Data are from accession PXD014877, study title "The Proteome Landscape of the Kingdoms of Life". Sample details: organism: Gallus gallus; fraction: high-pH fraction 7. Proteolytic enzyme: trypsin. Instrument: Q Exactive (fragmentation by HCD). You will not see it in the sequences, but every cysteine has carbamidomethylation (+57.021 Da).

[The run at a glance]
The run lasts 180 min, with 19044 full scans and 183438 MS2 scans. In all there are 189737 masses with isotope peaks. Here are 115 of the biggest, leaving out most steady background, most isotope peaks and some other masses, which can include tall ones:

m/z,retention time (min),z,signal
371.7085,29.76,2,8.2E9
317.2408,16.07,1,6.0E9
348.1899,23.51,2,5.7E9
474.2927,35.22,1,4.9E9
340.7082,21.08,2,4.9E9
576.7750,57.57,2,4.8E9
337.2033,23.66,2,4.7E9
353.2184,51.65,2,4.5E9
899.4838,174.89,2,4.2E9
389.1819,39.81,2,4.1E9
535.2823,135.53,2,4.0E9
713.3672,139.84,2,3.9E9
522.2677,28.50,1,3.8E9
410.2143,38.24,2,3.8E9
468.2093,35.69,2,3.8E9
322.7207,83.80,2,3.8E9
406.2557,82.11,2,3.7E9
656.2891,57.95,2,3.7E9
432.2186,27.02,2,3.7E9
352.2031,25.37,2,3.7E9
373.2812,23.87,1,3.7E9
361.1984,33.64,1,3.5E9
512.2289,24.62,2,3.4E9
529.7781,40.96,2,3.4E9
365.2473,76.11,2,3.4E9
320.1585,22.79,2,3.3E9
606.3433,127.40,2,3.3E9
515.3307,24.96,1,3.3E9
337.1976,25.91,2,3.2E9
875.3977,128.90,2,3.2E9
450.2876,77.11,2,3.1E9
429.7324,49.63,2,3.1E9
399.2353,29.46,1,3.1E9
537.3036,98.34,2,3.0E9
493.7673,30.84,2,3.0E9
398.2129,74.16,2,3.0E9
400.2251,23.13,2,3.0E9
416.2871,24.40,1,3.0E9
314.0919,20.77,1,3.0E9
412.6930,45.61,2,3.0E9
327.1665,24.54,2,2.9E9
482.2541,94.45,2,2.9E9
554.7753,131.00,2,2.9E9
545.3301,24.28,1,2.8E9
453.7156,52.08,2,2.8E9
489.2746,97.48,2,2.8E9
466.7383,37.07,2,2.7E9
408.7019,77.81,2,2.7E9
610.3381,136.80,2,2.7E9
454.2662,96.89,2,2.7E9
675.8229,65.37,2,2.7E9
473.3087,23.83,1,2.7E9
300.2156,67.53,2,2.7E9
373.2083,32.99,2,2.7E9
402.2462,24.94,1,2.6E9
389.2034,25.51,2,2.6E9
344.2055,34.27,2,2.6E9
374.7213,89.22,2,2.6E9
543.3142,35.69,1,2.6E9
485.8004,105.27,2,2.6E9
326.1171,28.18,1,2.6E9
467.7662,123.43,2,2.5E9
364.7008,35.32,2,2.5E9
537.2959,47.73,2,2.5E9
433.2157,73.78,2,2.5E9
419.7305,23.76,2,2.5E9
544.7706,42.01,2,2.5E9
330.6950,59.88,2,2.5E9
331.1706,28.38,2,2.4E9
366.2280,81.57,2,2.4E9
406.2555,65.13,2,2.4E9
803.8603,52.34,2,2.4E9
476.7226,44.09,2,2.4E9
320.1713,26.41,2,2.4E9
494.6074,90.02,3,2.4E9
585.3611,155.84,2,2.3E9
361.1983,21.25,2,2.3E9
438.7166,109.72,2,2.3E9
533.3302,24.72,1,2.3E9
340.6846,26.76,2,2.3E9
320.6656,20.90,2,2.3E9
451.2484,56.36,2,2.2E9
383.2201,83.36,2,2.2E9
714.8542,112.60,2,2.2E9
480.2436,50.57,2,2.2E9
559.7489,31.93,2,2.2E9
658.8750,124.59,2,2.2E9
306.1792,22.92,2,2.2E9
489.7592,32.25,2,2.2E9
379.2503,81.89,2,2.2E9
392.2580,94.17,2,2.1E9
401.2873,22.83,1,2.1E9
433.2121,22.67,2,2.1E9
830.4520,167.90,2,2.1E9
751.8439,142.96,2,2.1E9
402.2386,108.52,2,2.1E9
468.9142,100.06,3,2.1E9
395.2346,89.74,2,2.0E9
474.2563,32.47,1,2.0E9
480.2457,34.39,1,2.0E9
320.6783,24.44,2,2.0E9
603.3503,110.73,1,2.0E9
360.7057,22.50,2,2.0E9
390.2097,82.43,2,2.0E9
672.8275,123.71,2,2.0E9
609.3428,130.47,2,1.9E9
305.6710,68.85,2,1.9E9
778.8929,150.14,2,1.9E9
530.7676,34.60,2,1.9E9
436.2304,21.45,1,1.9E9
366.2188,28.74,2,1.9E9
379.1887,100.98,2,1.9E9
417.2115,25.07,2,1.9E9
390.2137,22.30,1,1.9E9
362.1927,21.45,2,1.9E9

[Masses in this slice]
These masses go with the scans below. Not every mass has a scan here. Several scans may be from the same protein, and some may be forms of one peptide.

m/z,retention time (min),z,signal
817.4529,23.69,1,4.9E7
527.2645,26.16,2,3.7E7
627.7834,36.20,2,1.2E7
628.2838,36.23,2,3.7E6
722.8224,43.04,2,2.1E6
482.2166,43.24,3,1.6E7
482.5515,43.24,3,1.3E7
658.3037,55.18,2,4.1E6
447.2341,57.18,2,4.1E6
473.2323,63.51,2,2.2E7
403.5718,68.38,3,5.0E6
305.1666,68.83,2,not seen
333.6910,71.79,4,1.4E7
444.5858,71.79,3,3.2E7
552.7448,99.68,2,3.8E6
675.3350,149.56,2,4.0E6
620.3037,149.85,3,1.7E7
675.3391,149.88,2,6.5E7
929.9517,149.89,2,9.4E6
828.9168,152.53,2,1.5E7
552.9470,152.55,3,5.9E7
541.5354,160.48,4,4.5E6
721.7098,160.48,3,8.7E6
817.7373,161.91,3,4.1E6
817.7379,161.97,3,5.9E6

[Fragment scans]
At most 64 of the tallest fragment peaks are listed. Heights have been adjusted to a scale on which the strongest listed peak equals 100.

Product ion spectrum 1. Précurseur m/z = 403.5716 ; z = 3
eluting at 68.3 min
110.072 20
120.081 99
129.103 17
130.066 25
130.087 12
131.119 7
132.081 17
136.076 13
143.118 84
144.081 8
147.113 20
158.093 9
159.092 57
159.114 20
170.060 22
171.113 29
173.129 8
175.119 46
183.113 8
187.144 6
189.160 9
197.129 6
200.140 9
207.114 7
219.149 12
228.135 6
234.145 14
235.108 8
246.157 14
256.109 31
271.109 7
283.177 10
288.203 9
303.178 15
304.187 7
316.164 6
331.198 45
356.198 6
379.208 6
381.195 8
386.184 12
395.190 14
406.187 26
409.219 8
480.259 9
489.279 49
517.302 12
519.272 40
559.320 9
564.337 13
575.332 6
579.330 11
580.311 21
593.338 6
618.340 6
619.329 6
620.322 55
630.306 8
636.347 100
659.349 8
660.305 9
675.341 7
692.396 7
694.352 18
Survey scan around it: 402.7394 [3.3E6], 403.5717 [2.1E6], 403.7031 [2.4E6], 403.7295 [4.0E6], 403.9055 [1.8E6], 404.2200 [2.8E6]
Best match: LQHTLVSVPSK
Estimated confidence: highly likely, 90%
Protein: Kelch repeat and BTB domain containing 4 (KBTBD4, A0A8V0ZN64)
Annotated peaks:
m/z 147.11: y1 +K
m/z 234.15: y2 +S
m/z 331.20: y3 +P
m/z 517.30: y5 +SV
m/z 379.21: b3 +LQH
m/z 480.26: b4 +T
m/z 593.34: b5 +L
m/z 692.40: b6 +V
m/z 129.10: y1-18
m/z 130.09: y1-17
m/z 575.33: b5-18
m/z 110.07: imm. H

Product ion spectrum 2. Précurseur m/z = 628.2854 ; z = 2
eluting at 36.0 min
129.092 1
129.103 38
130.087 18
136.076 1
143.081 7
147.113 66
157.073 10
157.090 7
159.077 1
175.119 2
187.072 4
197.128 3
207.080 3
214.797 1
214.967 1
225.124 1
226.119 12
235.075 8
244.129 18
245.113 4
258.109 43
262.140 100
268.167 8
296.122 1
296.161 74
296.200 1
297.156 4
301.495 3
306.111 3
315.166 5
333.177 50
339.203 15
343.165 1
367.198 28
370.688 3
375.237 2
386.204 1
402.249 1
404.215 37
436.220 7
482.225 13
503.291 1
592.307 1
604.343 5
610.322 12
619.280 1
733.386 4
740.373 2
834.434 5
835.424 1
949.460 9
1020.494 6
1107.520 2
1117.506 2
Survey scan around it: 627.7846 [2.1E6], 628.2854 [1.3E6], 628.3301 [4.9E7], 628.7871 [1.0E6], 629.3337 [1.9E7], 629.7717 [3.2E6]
Best match: M(+15.99)SADTETQLSR via the M+1 peak
Estimated confidence: highly likely, 90%
Protein: Nesprin-3 (SYNE3, A0A8V0Z625)
Annotated peaks:
m/z 175.12: y1 +R
m/z 375.24: y3 +LS
m/z 503.29: y4 +Q
m/z 604.34: y5 +T
m/z 733.39: y6 +E
m/z 367.20: y6^2+
m/z 834.43: y7 +T
m/z 949.46: y8 +D
m/z 1020.49: y9 +A
m/z 1107.52: y10 +S
m/z 235.08: b2 +M(+15.99)S
m/z 306.11: b3 +A
m/z 207.08: a2
m/z 619.28: parent-17^2+

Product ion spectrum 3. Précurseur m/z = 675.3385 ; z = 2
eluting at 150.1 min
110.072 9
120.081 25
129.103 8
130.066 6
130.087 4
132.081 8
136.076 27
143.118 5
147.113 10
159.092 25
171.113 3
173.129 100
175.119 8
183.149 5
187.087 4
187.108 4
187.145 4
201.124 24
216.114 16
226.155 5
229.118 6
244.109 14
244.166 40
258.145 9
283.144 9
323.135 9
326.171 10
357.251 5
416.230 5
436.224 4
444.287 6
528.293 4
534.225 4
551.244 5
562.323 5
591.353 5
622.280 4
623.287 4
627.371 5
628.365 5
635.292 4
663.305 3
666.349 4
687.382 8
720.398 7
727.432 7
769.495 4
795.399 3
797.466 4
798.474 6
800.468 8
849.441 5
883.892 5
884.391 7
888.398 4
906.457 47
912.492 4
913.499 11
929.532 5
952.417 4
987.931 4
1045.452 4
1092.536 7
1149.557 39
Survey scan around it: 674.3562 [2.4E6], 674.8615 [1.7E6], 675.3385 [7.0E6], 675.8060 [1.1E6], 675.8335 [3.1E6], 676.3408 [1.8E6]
Best match: SIGWGEEFSLPK
Estimated confidence: almost certain, 99%
Protein: Protein archease (ZBTB8OS, F1NMM3)
Annotated peaks:
m/z 147.11: y1 +K
m/z 244.17: y2 +P
m/z 357.25: y3 +L
m/z 444.29: y4 +S
m/z 591.35: y5 +F
m/z 720.40: y6 +E
m/z 849.44: y7 +E
m/z 906.46: y8 +G
m/z 1092.54: y9 +W
m/z 1149.56: y10 +G
m/z 201.12: b2 +SI
m/z 258.15: b3 +G
m/z 129.10: y1-18
m/z 130.09: y1-17
m/z 226.16: y2-18
m/z 888.40: b8-18
m/z 173.13: a2
m/z 143.12: internal-IG-28
m/z 171.11: internal-IG
m/z 216.11: internal-GW-28
m/z 244.11: internal-GW
m/z 120.08: imm. F
m/z 159.09: imm. W

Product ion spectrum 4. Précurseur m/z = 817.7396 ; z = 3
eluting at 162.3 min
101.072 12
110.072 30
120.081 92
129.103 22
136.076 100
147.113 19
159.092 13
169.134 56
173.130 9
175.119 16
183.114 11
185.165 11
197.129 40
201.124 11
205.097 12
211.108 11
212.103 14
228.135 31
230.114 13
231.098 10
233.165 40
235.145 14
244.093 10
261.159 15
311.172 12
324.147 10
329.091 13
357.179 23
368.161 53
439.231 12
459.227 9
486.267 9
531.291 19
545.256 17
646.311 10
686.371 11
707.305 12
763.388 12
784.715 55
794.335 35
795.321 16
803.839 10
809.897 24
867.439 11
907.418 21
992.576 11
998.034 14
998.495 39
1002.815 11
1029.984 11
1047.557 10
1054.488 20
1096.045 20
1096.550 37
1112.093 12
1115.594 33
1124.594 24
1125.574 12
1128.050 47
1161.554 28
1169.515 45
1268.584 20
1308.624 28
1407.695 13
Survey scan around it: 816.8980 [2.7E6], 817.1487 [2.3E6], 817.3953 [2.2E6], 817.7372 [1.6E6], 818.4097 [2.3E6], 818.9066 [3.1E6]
Best match: VPPVLQVLHCGDETM(+15.99)LDIGGER
Estimated confidence: about even, 55%
Other contenders: none of these (about even, 45%)
Protein: Probable ATP-dependent RNA helicase DDX41 (DDX41, A0A8V0Y242), if the peptide is right
Annotated peaks:
m/z 175.12: y1 +R
m/z 531.29: y5
m/z 646.31: y6 +D
m/z 1029.98: y18^2+
m/z 1128.05: y20^2+ +PV
m/z 784.72: y21^3+ +P
m/z 197.13: b2 +VP
m/z 794.34: y14-18^2+
m/z 1096.05: y20-64^2+
m/z 169.13: a2
m/z 101.07: imm. Q
m/z 110.07: imm. H
m/z 1096.55: y20-64^2+ M+1

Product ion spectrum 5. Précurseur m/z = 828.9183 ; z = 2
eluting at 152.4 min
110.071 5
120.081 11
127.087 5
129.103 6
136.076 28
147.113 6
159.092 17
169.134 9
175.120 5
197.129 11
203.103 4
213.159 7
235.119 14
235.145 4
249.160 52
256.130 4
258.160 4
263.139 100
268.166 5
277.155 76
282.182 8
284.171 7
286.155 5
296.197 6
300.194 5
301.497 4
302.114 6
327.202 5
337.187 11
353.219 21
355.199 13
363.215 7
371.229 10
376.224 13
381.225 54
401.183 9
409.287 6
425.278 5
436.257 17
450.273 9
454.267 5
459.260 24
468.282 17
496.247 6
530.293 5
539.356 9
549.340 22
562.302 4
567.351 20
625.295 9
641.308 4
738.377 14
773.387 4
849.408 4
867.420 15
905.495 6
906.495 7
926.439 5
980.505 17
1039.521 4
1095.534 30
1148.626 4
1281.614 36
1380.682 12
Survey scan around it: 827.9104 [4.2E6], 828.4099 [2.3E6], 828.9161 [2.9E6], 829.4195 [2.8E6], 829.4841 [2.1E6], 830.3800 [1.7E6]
Best match: LYVWDLEIEDPHK
Estimated confidence: almost certain, 99%
Protein: Polycomb protein EED (EED, Q5ZKH3)
Annotated peaks:
m/z 147.11: y1 +K
m/z 284.17: y2 +H
m/z 381.23: y3 +P
m/z 496.25: y4 +D
m/z 625.30: y5 +E
m/z 738.38: y6 +I
m/z 867.42: y7 +E
m/z 980.51: y8 +L
m/z 1095.53: y9 +D
m/z 1281.61: y10 +W
m/z 641.31: y10^2+
m/z 1380.68: y11 +V
m/z 277.16: b2 +LY
m/z 376.22: b3 +V
m/z 562.30: b4 +W
m/z 129.10: y1-18
m/z 363.22: y3-18
m/z 849.41: y7-18
m/z 249.16: a2
m/z 235.12: internal-PH
m/z 235.15: internal-YV-28
m/z 258.16: internal-VW-28
m/z 263.14: internal-YV
m/z 286.16: internal-VW
m/z 302.11: internal-WD
m/z 401.18: internal-VWD
m/z 110.07: imm. H
m/z 136.08: imm. Y
m/z 159.09: imm. W

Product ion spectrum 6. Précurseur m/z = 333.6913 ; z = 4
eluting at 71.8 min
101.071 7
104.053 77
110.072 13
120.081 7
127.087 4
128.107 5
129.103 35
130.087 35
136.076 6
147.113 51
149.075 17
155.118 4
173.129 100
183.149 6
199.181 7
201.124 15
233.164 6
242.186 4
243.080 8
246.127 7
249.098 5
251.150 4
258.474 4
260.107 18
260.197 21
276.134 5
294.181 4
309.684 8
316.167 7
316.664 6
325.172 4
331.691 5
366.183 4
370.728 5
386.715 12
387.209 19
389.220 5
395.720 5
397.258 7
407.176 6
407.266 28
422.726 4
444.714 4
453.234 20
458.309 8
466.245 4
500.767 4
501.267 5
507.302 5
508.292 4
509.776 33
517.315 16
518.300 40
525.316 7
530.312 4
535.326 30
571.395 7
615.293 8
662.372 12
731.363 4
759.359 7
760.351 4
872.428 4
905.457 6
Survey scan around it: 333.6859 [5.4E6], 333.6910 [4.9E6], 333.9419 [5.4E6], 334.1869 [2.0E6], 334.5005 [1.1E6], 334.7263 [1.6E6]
Best match: ISLLDQHQHLK
Estimated confidence: almost certain, 99%
Protein: Probable ATP-dependent RNA helicase DDX41 (DDX41, A0A8V0Y242)
Annotated peaks:
m/z 147.11: y1 +K
m/z 260.20: y2 +L
m/z 397.26: y3 +H
m/z 525.32: y4 +Q
m/z 662.37: y5 +H
m/z 331.69: y5^2+
m/z 395.72: y6^2+ +Q
m/z 905.46: y7 +D
m/z 453.23: y7^2+
m/z 509.78: y8^2+ +L
m/z 201.12: b2 +IS
m/z 129.10: y1-18
m/z 130.09: y1-17
m/z 242.19: y2-18
m/z 507.30: y4-18
m/z 508.29: y4-17
m/z 387.21: y6-17^2+
m/z 500.77: y8-18^2+
m/z 501.27: y8-17^2+
m/z 173.13: a2
m/z 251.15: internal-HL
m/z 101.07: imm. Q
m/z 110.07: imm. H

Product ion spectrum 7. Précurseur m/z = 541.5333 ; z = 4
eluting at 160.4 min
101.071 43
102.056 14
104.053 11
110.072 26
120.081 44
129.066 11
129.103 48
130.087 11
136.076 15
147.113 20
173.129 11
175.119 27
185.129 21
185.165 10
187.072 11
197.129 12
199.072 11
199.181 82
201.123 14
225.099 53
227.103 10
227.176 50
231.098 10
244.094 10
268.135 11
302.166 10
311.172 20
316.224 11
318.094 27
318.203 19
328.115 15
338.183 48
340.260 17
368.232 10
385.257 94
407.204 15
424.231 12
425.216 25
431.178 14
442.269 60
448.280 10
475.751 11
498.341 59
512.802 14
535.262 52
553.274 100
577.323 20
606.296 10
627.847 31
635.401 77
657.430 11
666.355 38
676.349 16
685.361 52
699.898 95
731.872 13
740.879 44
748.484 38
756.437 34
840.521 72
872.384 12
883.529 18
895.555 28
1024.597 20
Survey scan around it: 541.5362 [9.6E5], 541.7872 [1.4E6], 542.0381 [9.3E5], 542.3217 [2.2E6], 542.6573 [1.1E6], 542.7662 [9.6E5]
Best match: SHLSQLQDTEEFLHLPLR
Estimated confidence: almost certain, 99%
Protein: Kelch repeat and BTB domain containing 4 (KBTBD4, A0A8V0ZN64)
Annotated peaks:
m/z 175.12: y1 +R
m/z 385.26: y3 +PL
m/z 498.34: y4 +L
m/z 635.40: y5 +H
m/z 318.20: y5^2+
m/z 748.48: y6 +L
m/z 895.56: y7 +F
m/z 448.28: y7^2+
m/z 1024.60: y8 +E
m/z 512.80: y8^2+
m/z 577.32: y9^2+ +E
m/z 627.85: y10^2+ +T
m/z 685.36: y11^2+ +D
m/z 225.10: b2 +SH
m/z 338.18: b3 +L
m/z 425.22: b4 +S
m/z 553.27: b5 +Q
m/z 666.36: b6 +L
m/z 368.23: y3-17
m/z 676.35: y11-18^2+
m/z 740.88: y12-17^2+
m/z 407.20: b4-18
m/z 535.26: b5-18
m/z 268.14: b5-18^2+
m/z 173.13: internal-LS-28
m/z 201.12: internal-LS
m/z 231.10: internal-TE
m/z 244.09: internal-QD
m/z 442.27: internal-LSQL
m/z 101.07: imm. Q
m/z 102.06: imm. E
m/z 110.07: imm. H
m/z 120.08: imm. F

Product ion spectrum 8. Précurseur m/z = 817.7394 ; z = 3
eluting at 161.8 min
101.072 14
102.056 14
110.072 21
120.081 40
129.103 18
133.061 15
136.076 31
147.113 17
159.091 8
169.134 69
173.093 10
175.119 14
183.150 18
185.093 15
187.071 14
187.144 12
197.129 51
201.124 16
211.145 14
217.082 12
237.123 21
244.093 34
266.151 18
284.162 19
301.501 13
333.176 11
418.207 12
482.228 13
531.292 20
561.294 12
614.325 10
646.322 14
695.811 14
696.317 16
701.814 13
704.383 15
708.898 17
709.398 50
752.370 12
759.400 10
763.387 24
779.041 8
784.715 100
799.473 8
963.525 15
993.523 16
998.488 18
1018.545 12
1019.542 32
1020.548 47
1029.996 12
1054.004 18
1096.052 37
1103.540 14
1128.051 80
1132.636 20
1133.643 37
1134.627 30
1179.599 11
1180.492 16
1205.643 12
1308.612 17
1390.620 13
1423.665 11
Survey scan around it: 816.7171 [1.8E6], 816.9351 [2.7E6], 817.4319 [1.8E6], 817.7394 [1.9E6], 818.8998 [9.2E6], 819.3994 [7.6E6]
Best match: VPPVLQVLHCGDETM(+15.99)LDIGGER
Estimated confidence: highly likely, 90%
Protein: Probable ATP-dependent RNA helicase DDX41 (DDX41, A0A8V0Y242)
Annotated peaks:
m/z 175.12: y1 +R
m/z 418.21: y4 +GGE
m/z 531.29: y5 +I
m/z 266.15: y5^2+
m/z 646.32: y6 +D
m/z 759.40: y7 +L
m/z 1030.00: y18^2+
m/z 1128.05: y20^2+ +PV
m/z 752.37: y20^3+
m/z 784.72: y21^3+ +P
m/z 197.13: b2 +VP
m/z 1096.05: y20-64^2+
m/z 169.13: a2
m/z 244.09: internal-GGE
m/z 101.07: imm. Q
m/z 102.06: imm. E
m/z 110.07: imm. H

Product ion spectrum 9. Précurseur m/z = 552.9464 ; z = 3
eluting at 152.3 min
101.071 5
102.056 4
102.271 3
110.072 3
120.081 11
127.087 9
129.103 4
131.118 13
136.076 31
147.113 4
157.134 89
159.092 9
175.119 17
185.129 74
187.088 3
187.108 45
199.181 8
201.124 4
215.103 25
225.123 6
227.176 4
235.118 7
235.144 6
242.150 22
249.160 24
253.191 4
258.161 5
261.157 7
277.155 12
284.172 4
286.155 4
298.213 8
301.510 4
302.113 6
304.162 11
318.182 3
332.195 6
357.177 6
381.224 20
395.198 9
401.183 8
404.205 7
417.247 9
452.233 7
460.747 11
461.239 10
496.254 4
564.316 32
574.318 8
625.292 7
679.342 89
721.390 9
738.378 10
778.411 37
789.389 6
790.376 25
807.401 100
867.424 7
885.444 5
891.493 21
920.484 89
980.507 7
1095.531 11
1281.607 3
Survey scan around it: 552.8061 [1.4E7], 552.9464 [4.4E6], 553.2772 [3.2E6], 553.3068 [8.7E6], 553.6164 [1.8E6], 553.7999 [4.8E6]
Same neutral mass as scan 5, in a different charge state and at about the same time. The peaks in common include scan 5's y3, y4, y5, y6, y7, y8, y9 and y10.
Best match: LYVWDLEIEDPHK
Estimated confidence: highly likely, 90%
Protein: Polycomb protein EED (EED, Q5ZKH3)
Annotated peaks:
m/z 147.11: y1 +K
m/z 284.17: y2 +H
m/z 381.22: y3 +P
m/z 496.25: y4 +D
m/z 625.29: y5 +E
m/z 738.38: y6 +I
m/z 867.42: y7 +E
m/z 980.51: y8 +L
m/z 1095.53: y9 +D
m/z 1281.61: y10 +W
m/z 277.16: b2 +LY
m/z 129.10: y1-18
m/z 249.16: a2
m/z 102.06: imm. E
m/z 110.07: imm. H
m/z 136.08: imm. Y
m/z 159.09: imm. W
Further peaks fit a co-eluting peptide: ALLQDFLER (2+, m/z 552.81): y1 175.12, b2 185.13, b3 298.21, y2 304.16, y3 417.25, y4 564.32, y5 679.34, y6 807.40, y7 920.48

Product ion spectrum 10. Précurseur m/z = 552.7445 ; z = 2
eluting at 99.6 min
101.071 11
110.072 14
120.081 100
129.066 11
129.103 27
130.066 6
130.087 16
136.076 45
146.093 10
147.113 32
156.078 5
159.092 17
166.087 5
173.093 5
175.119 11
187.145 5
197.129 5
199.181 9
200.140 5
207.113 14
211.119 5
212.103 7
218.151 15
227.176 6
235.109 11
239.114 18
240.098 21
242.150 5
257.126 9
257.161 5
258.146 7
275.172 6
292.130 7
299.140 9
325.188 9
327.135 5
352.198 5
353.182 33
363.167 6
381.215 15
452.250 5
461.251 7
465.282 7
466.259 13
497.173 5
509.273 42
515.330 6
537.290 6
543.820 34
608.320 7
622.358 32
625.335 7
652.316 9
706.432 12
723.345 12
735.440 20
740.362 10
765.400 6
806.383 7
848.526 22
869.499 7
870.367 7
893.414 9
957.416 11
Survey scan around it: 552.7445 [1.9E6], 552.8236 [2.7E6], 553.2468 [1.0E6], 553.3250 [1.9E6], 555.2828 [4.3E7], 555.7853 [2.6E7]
Best match: FSM(+15.99)DFWQK
Estimated confidence: almost certain, 99%
Protein: Polycomb protein EED (EED, Q5ZKH3)
Annotated peaks:
m/z 147.11: y1 +K
m/z 275.17: y2 +Q
m/z 461.25: y3 +W
m/z 608.32: y4 +F
m/z 723.35: y5 +D
m/z 957.42: y7 +SM(+15.99)
m/z 235.11: b2 +FS
m/z 497.17: b4 +M(+15.99)D
m/z 129.10: y1-18
m/z 130.09: y1-17
m/z 257.16: y2-18
m/z 258.15: y2-17
m/z 806.38: y6-64
m/z 893.41: y7-64
m/z 207.11: a2
m/z 101.07: imm. Q
m/z 120.08: imm. F
m/z 159.09: imm. W

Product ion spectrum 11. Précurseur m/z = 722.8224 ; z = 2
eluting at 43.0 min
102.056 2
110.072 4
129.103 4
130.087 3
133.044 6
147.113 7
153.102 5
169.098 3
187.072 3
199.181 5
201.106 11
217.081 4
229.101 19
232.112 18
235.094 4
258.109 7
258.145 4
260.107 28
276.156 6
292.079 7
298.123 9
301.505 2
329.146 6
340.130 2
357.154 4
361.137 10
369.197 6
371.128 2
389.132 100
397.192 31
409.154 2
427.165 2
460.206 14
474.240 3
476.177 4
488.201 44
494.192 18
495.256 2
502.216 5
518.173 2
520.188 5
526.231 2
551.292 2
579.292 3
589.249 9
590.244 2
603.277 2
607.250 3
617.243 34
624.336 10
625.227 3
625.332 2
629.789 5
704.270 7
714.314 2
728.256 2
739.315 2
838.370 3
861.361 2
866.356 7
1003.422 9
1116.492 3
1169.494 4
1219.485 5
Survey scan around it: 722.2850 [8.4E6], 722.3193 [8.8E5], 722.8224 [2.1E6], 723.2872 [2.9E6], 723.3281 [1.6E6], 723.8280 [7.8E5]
Best match: ADAALHCVSEDEK
Estimated confidence: almost certain, 99%
Protein: Nesprin-3 (SYNE3, A0A8V0Z625)
Annotated peaks:
m/z 147.11: y1 +K
m/z 276.16: y2 +E
m/z 607.25: y5 +SED
m/z 866.36: y7 +CV
m/z 1003.42: y8 +H
m/z 502.22: y8^2+
m/z 1116.49: y9 +L
m/z 629.79: y11^2+ +AA
m/z 187.07: b2 +AD
m/z 258.11: b3 +A
m/z 329.15: b4 +A
m/z 579.29: b6 +LH
m/z 739.32: b7 +C
m/z 1169.49: b11
m/z 129.10: y1-18
m/z 130.09: y1-17
m/z 258.15: y2-18
m/z 589.25: y5-18
m/z 551.29: a6
m/z 714.31: parent-17^2+
m/z 102.06: imm. E
m/z 110.07: imm. H
m/z 133.04: imm. C(cam)

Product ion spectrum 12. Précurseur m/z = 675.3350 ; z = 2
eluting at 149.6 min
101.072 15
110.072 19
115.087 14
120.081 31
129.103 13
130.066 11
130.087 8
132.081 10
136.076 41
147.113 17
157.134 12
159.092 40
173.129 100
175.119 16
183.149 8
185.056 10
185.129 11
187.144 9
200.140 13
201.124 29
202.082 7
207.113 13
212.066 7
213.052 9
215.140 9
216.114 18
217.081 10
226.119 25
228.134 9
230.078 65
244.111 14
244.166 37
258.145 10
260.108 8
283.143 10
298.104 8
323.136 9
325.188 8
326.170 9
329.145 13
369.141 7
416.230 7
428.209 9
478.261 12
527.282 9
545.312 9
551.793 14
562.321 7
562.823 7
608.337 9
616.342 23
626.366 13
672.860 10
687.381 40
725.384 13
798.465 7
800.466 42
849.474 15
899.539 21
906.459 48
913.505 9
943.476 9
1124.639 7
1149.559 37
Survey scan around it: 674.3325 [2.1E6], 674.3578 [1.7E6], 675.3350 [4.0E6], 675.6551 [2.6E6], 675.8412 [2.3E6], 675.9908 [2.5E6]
Same precursor as scan 3. Shared peaks include scan 3's b2, b3, y1, y2, y8 and y10.
Best match: SIGWGEEFSLPK
Estimated confidence: highly likely, 90%
Protein: Protein archease (ZBTB8OS, F1NMM3)
Annotated peaks:
m/z 147.11: y1 +K
m/z 244.17: y2 +P
m/z 906.46: y8
m/z 1149.56: y10 +GW
m/z 201.12: b2 +SI
m/z 258.15: b3 +G
m/z 129.10: y1-18
m/z 130.09: y1-17
m/z 173.13: a2
m/z 120.08: imm. F
m/z 159.09: imm. W
Further peaks fit a co-eluting peptide: LADQVMQNPQVLAALQER (3+, m/z 675.36): y1 175.12, b2 185.13, b5 527.28, y5 616.34, y6 687.38, y7 800.47, y10 1124.64

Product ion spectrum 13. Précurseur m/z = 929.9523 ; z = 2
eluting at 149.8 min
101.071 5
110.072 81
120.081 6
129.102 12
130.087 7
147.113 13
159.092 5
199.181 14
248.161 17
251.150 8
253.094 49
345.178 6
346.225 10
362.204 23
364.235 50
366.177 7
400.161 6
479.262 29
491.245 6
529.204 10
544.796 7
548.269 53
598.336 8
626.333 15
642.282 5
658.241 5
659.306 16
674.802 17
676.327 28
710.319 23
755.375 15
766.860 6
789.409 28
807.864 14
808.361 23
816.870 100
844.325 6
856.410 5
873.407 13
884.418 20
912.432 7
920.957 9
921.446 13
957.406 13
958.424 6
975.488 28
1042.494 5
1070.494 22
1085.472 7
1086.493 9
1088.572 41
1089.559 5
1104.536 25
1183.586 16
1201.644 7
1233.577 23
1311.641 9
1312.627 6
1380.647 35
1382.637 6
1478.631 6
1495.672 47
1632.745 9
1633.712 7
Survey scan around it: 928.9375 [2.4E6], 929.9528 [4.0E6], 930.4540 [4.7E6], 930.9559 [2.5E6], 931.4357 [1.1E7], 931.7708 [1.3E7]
Best match: LLHDFEEWLQGENTK
Estimated confidence: almost certain, 99%
Protein: Nesprin-3 (SYNE3, A0A8V0Z625)
Annotated peaks:
m/z 147.11: y1 +K
m/z 248.16: y2 +T
m/z 362.20: y3 +N
m/z 491.25: y4 +E
m/z 548.27: y5 +G
m/z 676.33: y6 +Q
m/z 789.41: y7 +L
m/z 975.49: y8 +W
m/z 1104.54: y9 +E
m/z 1233.58: y10 +E
m/z 1380.65: y11 +F
m/z 1495.67: y12 +D
m/z 1632.75: y13 +H
m/z 816.87: y13^2+
m/z 873.41: y14^2+ +L
m/z 364.24: b3 +LLH
m/z 479.26: b4 +D
m/z 626.33: b5 +F
m/z 755.38: b6 +E
m/z 884.42: b7 +E
m/z 1070.49: b8 +W
m/z 1183.59: b9 +L
m/z 1311.64: b10 +Q
m/z 129.10: y1-18
m/z 130.09: y1-17
m/z 345.18: y3-17
m/z 659.31: y6-17
m/z 807.86: y13-18^2+
m/z 808.36: y13-17^2+
m/z 346.23: b3-18
m/z 199.18: a2
m/z 598.34: a5
m/z 920.96: parent-18^2+
m/z 921.45: parent-17^2+
m/z 251.15: internal-LH
m/z 253.09: internal-HD
m/z 366.18: internal-LHD
m/z 400.16: internal-HDF
m/z 529.20: internal-HDFE
m/z 101.07: imm. Q
m/z 110.07: imm. H
m/z 120.08: imm. F
m/z 159.09: imm. W

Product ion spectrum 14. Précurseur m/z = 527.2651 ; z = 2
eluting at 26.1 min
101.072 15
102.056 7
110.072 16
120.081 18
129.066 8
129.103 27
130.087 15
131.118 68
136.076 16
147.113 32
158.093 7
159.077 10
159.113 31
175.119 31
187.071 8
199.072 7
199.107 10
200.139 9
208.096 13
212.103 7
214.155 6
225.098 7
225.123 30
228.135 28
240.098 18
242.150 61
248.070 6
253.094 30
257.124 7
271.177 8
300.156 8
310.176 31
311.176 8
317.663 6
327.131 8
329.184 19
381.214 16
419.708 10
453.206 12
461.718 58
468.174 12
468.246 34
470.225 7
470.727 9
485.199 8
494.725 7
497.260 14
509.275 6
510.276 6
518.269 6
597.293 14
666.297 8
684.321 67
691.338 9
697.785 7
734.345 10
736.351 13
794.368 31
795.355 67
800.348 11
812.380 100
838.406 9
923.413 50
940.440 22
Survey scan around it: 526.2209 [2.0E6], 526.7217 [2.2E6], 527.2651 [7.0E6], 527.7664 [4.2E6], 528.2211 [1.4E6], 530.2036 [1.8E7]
Best match: IQQSESAYK
Estimated confidence: almost certain, 99%
Protein: Nesprin-3 (SYNE3, A0A8V0Z625)
Annotated peaks:
m/z 147.11: y1 +K
m/z 310.18: y2 +Y
m/z 381.21: y3 +A
m/z 468.25: y4 +S
m/z 597.29: y5 +E
m/z 684.32: y6 +S
m/z 812.38: y7 +Q
m/z 940.44: y8 +Q
m/z 470.73: y8^2+
m/z 242.15: b2 +IQ
m/z 129.10: y1-18
m/z 130.09: y1-17
m/z 794.37: y7-18
m/z 795.36: y7-17
m/z 923.41: y8-17
m/z 461.72: y8-18^2+
m/z 225.12: b2-17
m/z 214.16: a2
m/z 159.08: internal-SA
m/z 257.12: internal-QQ
m/z 101.07: imm. Q
m/z 102.06: imm. E
m/z 136.08: imm. Y

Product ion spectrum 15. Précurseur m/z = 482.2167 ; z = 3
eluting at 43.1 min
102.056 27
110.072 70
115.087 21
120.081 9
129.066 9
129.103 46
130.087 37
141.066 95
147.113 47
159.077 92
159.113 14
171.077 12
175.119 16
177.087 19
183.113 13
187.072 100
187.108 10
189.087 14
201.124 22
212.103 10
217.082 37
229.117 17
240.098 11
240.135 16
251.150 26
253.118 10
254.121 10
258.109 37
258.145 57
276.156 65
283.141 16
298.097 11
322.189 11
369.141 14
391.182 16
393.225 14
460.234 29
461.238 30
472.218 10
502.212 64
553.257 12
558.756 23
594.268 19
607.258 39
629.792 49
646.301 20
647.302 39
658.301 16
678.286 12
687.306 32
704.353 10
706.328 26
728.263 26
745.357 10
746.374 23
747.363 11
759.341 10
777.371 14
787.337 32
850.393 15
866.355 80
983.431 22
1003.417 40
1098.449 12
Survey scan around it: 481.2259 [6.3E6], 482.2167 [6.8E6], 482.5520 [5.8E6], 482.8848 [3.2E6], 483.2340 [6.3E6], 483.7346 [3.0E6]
Same neutral mass as scan 11, at another charge and at about the same time. Shared peaks include that scan's b3, y1, y2, y5, y7, y8, y8^2+ and y11^2+.
Best match: ADAALHCVSEDEK
Estimated confidence: almost certain, 99%
Protein: Nesprin-3 (SYNE3, A0A8V0Z625)
Annotated peaks:
m/z 147.11: y1 +K
m/z 276.16: y2 +E
m/z 391.18: y3 +D
m/z 607.26: y5 +SE
m/z 706.33: y6 +V
m/z 866.36: y7 +C
m/z 1003.42: y8 +H
m/z 502.21: y8^2+
m/z 558.76: y9^2+ +L
m/z 594.27: y10^2+ +A
m/z 629.79: y11^2+ +A
m/z 687.31: y12^2+ +D
m/z 187.07: b2 +AD
m/z 258.11: b3 +A
m/z 129.10: y1-18
m/z 130.09: y1-17
m/z 258.15: y2-18
m/z 240.10: b3-18
m/z 159.08: a2
m/z 159.11: internal-VS-28
m/z 187.11: internal-VS
m/z 189.09: internal-SE-28
m/z 217.08: internal-SE
m/z 251.15: internal-LH
m/z 298.10: internal-HC
m/z 322.19: internal-ALH
m/z 393.23: internal-AALH
m/z 102.06: imm. E
m/z 110.07: imm. H

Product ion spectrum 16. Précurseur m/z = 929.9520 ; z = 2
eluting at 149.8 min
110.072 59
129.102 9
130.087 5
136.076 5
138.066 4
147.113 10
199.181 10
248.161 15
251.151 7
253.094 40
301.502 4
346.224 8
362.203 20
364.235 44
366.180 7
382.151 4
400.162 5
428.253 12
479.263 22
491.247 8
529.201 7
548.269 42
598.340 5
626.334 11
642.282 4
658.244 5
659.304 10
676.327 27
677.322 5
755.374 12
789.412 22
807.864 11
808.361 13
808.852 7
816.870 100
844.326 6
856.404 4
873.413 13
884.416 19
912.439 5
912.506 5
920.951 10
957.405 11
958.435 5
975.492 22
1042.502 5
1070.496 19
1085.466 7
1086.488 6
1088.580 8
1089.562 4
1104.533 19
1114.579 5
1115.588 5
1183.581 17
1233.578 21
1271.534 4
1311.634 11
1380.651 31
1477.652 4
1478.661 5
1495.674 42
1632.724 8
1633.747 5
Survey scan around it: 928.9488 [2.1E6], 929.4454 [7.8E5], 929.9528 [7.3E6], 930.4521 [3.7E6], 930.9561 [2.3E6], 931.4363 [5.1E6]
Same precursor as scan 13 and at about the same time. Shared peaks include scan 13's y8, y9, y10, y11, y12, y13, y13^2+ and y14^2+.
Best match: LLHDFEEWLQGENTK
Estimated confidence: almost certain, 99%
Protein: Nesprin-3 (SYNE3, A0A8V0Z625)
Annotated peaks:
m/z 147.11: y1 +K
m/z 248.16: y2 +T
m/z 362.20: y3 +N
m/z 491.25: y4 +E
m/z 548.27: y5 +G
m/z 676.33: y6 +Q
m/z 789.41: y7 +L
m/z 975.49: y8 +W
m/z 1104.53: y9 +E
m/z 1233.58: y10 +E
m/z 1380.65: y11 +F
m/z 1495.67: y12 +D
m/z 1632.72: y13 +H
m/z 816.87: y13^2+
m/z 873.41: y14^2+ +L
m/z 364.24: b3 +LLH
m/z 479.26: b4 +D
m/z 626.33: b5 +F
m/z 755.37: b6 +E
m/z 884.42: b7 +E
m/z 1070.50: b8 +W
m/z 1183.58: b9 +L
m/z 1311.63: b10 +Q
m/z 129.10: y1-18
m/z 130.09: y1-17
m/z 659.30: y6-17
m/z 1477.65: y12-18
m/z 807.86: y13-18^2+
m/z 808.36: y13-17^2+
m/z 346.22: b3-18
m/z 199.18: a2
m/z 598.34: a5
m/z 1042.50: a8
m/z 920.95: parent-18^2+
m/z 251.15: internal-LH
m/z 253.09: internal-HD
m/z 366.18: internal-LHD
m/z 400.16: internal-HDF
m/z 110.07: imm. H
m/z 1478.66: y12-18 M+1

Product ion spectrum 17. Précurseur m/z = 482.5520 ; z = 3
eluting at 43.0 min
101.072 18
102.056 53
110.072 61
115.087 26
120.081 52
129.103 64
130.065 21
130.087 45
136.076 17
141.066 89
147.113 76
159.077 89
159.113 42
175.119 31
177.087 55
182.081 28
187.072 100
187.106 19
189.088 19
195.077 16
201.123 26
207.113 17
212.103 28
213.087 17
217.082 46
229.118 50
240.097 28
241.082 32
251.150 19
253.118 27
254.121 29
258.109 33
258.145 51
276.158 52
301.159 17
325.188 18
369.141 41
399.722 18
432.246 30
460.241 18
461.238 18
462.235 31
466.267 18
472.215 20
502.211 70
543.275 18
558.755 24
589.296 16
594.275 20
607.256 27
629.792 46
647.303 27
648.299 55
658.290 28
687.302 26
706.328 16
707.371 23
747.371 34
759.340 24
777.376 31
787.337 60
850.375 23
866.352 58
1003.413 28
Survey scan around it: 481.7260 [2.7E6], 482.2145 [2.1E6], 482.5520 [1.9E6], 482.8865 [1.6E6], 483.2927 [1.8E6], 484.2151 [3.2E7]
Best match: ADAALHCVSEDEK via the M+1 peak
Estimated confidence: almost certain, 99%
Protein: Nesprin-3 (SYNE3, A0A8V0Z625)
Annotated peaks:
m/z 147.11: y1 +K
m/z 276.16: y2 +E
m/z 607.26: y5 +SED
m/z 706.33: y6 +V
m/z 866.35: y7 +C
m/z 1003.41: y8 +H
m/z 502.21: y8^2+
m/z 558.76: y9^2+ +L
m/z 594.28: y10^2+ +A
m/z 629.79: y11^2+ +A
m/z 687.30: y12^2+ +D
m/z 187.07: b2 +AD
m/z 258.11: b3 +A
m/z 129.10: y1-18
m/z 130.09: y1-17
m/z 258.15: y2-18
m/z 240.10: b3-18
m/z 159.08: a2
m/z 102.06: imm. E
m/z 110.07: imm. H

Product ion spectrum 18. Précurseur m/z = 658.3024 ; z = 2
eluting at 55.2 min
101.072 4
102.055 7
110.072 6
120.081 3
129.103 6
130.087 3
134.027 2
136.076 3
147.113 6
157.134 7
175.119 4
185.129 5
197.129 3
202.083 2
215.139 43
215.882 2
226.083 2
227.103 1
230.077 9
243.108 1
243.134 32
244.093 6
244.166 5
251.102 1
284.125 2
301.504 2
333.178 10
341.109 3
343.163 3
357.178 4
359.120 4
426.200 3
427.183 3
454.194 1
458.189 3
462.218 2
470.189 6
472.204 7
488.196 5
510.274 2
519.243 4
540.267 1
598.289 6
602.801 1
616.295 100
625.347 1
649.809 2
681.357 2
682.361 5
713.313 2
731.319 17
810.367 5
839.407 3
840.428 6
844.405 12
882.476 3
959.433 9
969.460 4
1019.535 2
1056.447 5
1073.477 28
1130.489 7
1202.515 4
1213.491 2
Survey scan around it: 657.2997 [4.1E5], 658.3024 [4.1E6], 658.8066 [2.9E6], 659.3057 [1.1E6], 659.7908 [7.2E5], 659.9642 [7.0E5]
Best match: LENDLDPGEGEK
Estimated confidence: almost certain, 99%
Protein: Nesprin-3 (SYNE3, A0A8V0Z625)
Annotated peaks:
m/z 147.11: y1 +K
m/z 333.18: y3 +GE
m/z 462.22: y4 +E
m/z 519.24: y5 +G
m/z 616.30: y6 +P
m/z 731.32: y7 +D
m/z 844.41: y8 +L
m/z 959.43: y9 +D
m/z 1073.48: y10 +N
m/z 1202.52: y11 +E
m/z 243.13: b2 +LE
m/z 357.18: b3 +N
m/z 472.20: b4 +D
m/z 129.10: y1-18
m/z 130.09: y1-17
m/z 598.29: y6-18
m/z 713.31: y7-18
m/z 1056.45: y10-17
m/z 454.19: b4-18
m/z 215.14: a2
m/z 202.08: internal-ND-28
m/z 226.08: internal-EN-18
m/z 230.08: internal-ND
m/z 244.09: internal-EN
m/z 284.13: internal-PGE
m/z 341.11: internal-END-18
m/z 343.16: internal-NDL
m/z 359.12: internal-END
m/z 458.19: internal-NDLD
m/z 470.19: internal-PGEGE
m/z 102.06: imm. E

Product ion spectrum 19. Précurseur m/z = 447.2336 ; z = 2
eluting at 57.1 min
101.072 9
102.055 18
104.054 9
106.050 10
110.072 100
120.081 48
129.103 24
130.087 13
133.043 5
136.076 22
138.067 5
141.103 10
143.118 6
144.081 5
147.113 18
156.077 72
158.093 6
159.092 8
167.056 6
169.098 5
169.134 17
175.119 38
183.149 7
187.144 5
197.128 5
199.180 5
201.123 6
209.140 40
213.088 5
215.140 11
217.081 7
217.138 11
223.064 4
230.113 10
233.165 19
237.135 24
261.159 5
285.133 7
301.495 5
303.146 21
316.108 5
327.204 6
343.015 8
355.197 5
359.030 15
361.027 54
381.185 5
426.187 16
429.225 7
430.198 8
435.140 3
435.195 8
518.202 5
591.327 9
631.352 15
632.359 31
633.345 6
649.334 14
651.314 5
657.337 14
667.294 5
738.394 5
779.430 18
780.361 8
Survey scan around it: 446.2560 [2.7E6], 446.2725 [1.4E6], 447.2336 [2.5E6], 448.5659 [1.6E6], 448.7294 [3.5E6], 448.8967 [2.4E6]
Best match: HVSGPIFH
Estimated confidence: highly likely, 95%
Protein: Nesprin-3 (SYNE3, A0A8V0Z625)
Annotated peaks:
m/z 156.08: y1 +H
m/z 303.15: y2 +F
m/z 657.34: y6
m/z 237.14: b2 +HV
m/z 381.19: b4 +SG
m/z 591.33: b6 +PI
m/z 738.39: b7 +F
m/z 138.07: y1-18
m/z 285.13: y2-18
m/z 209.14: a2
m/z 355.20: internal-SGPI
m/z 110.07: imm. H
m/z 120.08: imm. F

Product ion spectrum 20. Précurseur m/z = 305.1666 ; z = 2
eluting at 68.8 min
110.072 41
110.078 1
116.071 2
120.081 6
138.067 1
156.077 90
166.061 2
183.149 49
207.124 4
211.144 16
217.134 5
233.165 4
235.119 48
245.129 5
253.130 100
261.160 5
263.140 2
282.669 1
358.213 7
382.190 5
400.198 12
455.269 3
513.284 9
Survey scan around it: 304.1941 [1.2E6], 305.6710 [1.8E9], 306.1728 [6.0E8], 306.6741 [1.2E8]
Best match: not identified

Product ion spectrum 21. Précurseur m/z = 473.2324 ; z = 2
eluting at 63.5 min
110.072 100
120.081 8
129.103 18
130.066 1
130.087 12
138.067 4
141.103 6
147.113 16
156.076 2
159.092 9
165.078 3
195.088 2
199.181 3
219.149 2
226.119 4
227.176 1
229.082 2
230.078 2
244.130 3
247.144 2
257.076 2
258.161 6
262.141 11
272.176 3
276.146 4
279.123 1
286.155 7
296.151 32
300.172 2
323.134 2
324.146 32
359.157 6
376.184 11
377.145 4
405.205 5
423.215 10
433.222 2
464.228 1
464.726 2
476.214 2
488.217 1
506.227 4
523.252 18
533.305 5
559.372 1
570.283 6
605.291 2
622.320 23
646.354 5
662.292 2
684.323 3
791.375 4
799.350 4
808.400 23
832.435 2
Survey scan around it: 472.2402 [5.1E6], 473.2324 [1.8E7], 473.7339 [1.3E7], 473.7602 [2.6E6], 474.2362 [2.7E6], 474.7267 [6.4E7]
Best match: HWVFNDK
Estimated confidence: almost certain, 99%
Protein: Nesprin-3 (SYNE3, A0A8V0Z625)
Annotated peaks:
m/z 147.11: y1 +K
m/z 262.14: y2 +D
m/z 376.18: y3 +N
m/z 523.25: y4 +F
m/z 622.32: y5 +V
m/z 808.40: y6 +W
m/z 324.15: b2 +HW
m/z 423.22: b3 +V
m/z 570.28: b4 +F
m/z 684.32: b5 +N
m/z 799.35: b6 +D
m/z 129.10: y1-18
m/z 130.09: y1-17
m/z 244.13: y2-18
m/z 359.16: y3-17
m/z 506.23: y4-17
m/z 605.29: y5-17
m/z 791.38: y6-17
m/z 405.21: b3-18
m/z 296.15: a2
m/z 464.23: parent-18^2+
m/z 219.15: internal-VF-28
m/z 230.08: internal-ND
m/z 247.14: internal-VF
m/z 258.16: internal-WV-28
m/z 286.16: internal-WV
m/z 377.15: internal-FND
m/z 433.22: internal-WVF
m/z 476.21: internal-VFND
m/z 110.07: imm. H
m/z 120.08: imm. F
m/z 159.09: imm. W

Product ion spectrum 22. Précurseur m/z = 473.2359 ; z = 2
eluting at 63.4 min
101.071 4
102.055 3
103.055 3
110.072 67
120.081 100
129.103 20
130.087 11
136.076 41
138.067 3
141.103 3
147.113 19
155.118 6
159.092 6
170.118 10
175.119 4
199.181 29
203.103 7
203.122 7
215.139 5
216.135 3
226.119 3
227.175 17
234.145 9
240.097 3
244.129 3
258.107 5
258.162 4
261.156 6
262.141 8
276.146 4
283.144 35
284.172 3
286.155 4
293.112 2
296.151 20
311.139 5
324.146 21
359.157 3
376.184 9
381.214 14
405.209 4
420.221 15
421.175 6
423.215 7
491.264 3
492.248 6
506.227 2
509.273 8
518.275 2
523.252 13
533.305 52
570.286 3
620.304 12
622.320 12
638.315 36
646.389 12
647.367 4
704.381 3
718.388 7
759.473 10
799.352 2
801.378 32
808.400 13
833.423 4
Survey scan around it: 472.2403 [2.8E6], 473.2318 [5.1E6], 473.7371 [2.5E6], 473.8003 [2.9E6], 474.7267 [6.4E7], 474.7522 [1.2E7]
Same precursor as scan 21 and at about the same time. Shared peaks include scan 21's b4, b6, y1, y2, y3, y4, y5 and y6.
Best match: HWVFNDK
Estimated confidence: highly likely, 90%
Protein: Nesprin-3 (SYNE3, A0A8V0Z625)
Annotated peaks:
m/z 147.11: y1 +K
m/z 262.14: y2 +D
m/z 376.18: y3 +N
m/z 523.25: y4 +F
m/z 622.32: y5 +V
m/z 808.40: y6 +W
m/z 324.15: b2 +HW
m/z 423.22: b3 +V
m/z 570.29: b4 +F
m/z 799.35: b6 +ND
m/z 129.10: y1-18
m/z 130.09: y1-17
m/z 244.13: y2-18
m/z 359.16: y3-17
m/z 506.23: y4-17
m/z 296.15: a2
m/z 258.16: internal-WV-28
m/z 286.16: internal-WV
m/z 110.07: imm. H
m/z 120.08: imm. F
m/z 159.09: imm. W

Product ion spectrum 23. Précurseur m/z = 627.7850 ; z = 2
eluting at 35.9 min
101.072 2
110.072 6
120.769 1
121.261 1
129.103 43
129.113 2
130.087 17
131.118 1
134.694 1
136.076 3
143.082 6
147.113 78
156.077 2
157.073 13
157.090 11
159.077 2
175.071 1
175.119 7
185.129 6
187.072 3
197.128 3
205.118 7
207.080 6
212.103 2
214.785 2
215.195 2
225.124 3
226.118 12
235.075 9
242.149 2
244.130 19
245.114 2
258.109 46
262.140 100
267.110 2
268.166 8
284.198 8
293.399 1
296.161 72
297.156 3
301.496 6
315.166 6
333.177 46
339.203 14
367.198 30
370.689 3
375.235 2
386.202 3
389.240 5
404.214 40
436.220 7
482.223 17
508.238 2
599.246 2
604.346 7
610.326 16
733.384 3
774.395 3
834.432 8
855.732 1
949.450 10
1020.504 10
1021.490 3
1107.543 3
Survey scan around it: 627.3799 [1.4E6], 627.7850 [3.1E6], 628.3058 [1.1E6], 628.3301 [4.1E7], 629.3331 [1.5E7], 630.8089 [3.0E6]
Best match: M(+15.99)SADTETQLSR
Estimated confidence: highly likely, 90%
Protein: Nesprin-3 (SYNE3, A0A8V0Z625)
Annotated peaks:
m/z 175.12: y1 +R
m/z 375.24: y3 +LS
m/z 604.35: y5 +TQ
m/z 733.38: y6 +E
m/z 367.20: y6^2+
m/z 834.43: y7 +T
m/z 949.45: y8 +D
m/z 1020.50: y9 +A
m/z 1107.54: y10 +S
m/z 235.08: b2 +M(+15.99)S
m/z 207.08: a2
m/z 101.07: imm. Q
m/z 129.11: imm. R

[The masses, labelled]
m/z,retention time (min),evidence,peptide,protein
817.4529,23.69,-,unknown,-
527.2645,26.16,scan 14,IQQSESAYK,SYNE3
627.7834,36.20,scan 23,M(+15.99)SADTETQLSR,SYNE3
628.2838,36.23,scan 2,M(+15.99)SADTETQLSR via the M+1 peak,SYNE3
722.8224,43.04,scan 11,ADAALHCVSEDEK,SYNE3
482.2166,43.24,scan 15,ADAALHCVSEDEK,SYNE3
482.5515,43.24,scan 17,ADAALHCVSEDEK via the M+1 peak,SYNE3
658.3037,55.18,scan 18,LENDLDPGEGEK,SYNE3
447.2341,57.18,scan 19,HVSGPIFH,SYNE3
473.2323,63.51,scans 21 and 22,HWVFNDK,SYNE3
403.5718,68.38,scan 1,LQHTLVSVPSK,KBTBD4
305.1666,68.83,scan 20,unknown,-
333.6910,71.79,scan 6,ISLLDQHQHLK,DDX41
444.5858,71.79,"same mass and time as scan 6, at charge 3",ISLLDQHQHLK,DDX41
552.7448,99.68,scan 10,FSM(+15.99)DFWQK,EED
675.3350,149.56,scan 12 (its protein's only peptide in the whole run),SIGWGEEFSLPK,ZBTB8OS (rests on one peptide)
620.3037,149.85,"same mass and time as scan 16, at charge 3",LLHDFEEWLQGENTK,SYNE3
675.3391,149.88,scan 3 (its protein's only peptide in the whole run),SIGWGEEFSLPK,ZBTB8OS (rests on one peptide)
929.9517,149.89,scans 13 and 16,LLHDFEEWLQGENTK,SYNE3
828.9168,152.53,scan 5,LYVWDLEIEDPHK,EED
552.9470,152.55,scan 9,LYVWDLEIEDPHK,EED
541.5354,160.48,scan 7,SHLSQLQDTEEFLHLPLR,KBTBD4
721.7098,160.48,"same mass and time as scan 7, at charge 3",SHLSQLQDTEEFLHLPLR,KBTBD4
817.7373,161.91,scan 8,VPPVLQVLHCGDETM(+15.99)LDIGGER,DDX41
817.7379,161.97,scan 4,VPPVLQVLHCGDETM(+15.99)LDIGGER (uncertain),"DDX41, if the peptide is right"

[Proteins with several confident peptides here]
- Scans 1 and 7: 2 peptides of Kelch repeat and BTB domain containing 4 (KBTBD4, A0A8V0ZN64). These scans cover residues 216-233 and 363-373 of its 562 residues.
- Scans 2, 11, 13, 14, 15, 16, 17, 18, 19, 21, 22 and 23: 7 peptides of Nesprin-3 (SYNE3, A0A8V0Z625). These scans cover residues 87-99, 345-353, 373-384, 451-461, 659-665, 779-786 and 809-823 of its 974 residues.
- Scans 5, 9 and 10: 2 peptides of Polycomb protein EED (EED, Q5ZKH3). These scans cover residues 373-380 and 391-403 of its 446 residues.
- Scans 6 and 8: 2 peptides of Probable ATP-dependent RNA helicase DDX41 (DDX41, A0A8V0Y242). These scans cover residues 80-90 and 554-575 of its 617 residues. Scan 4 may belong here too.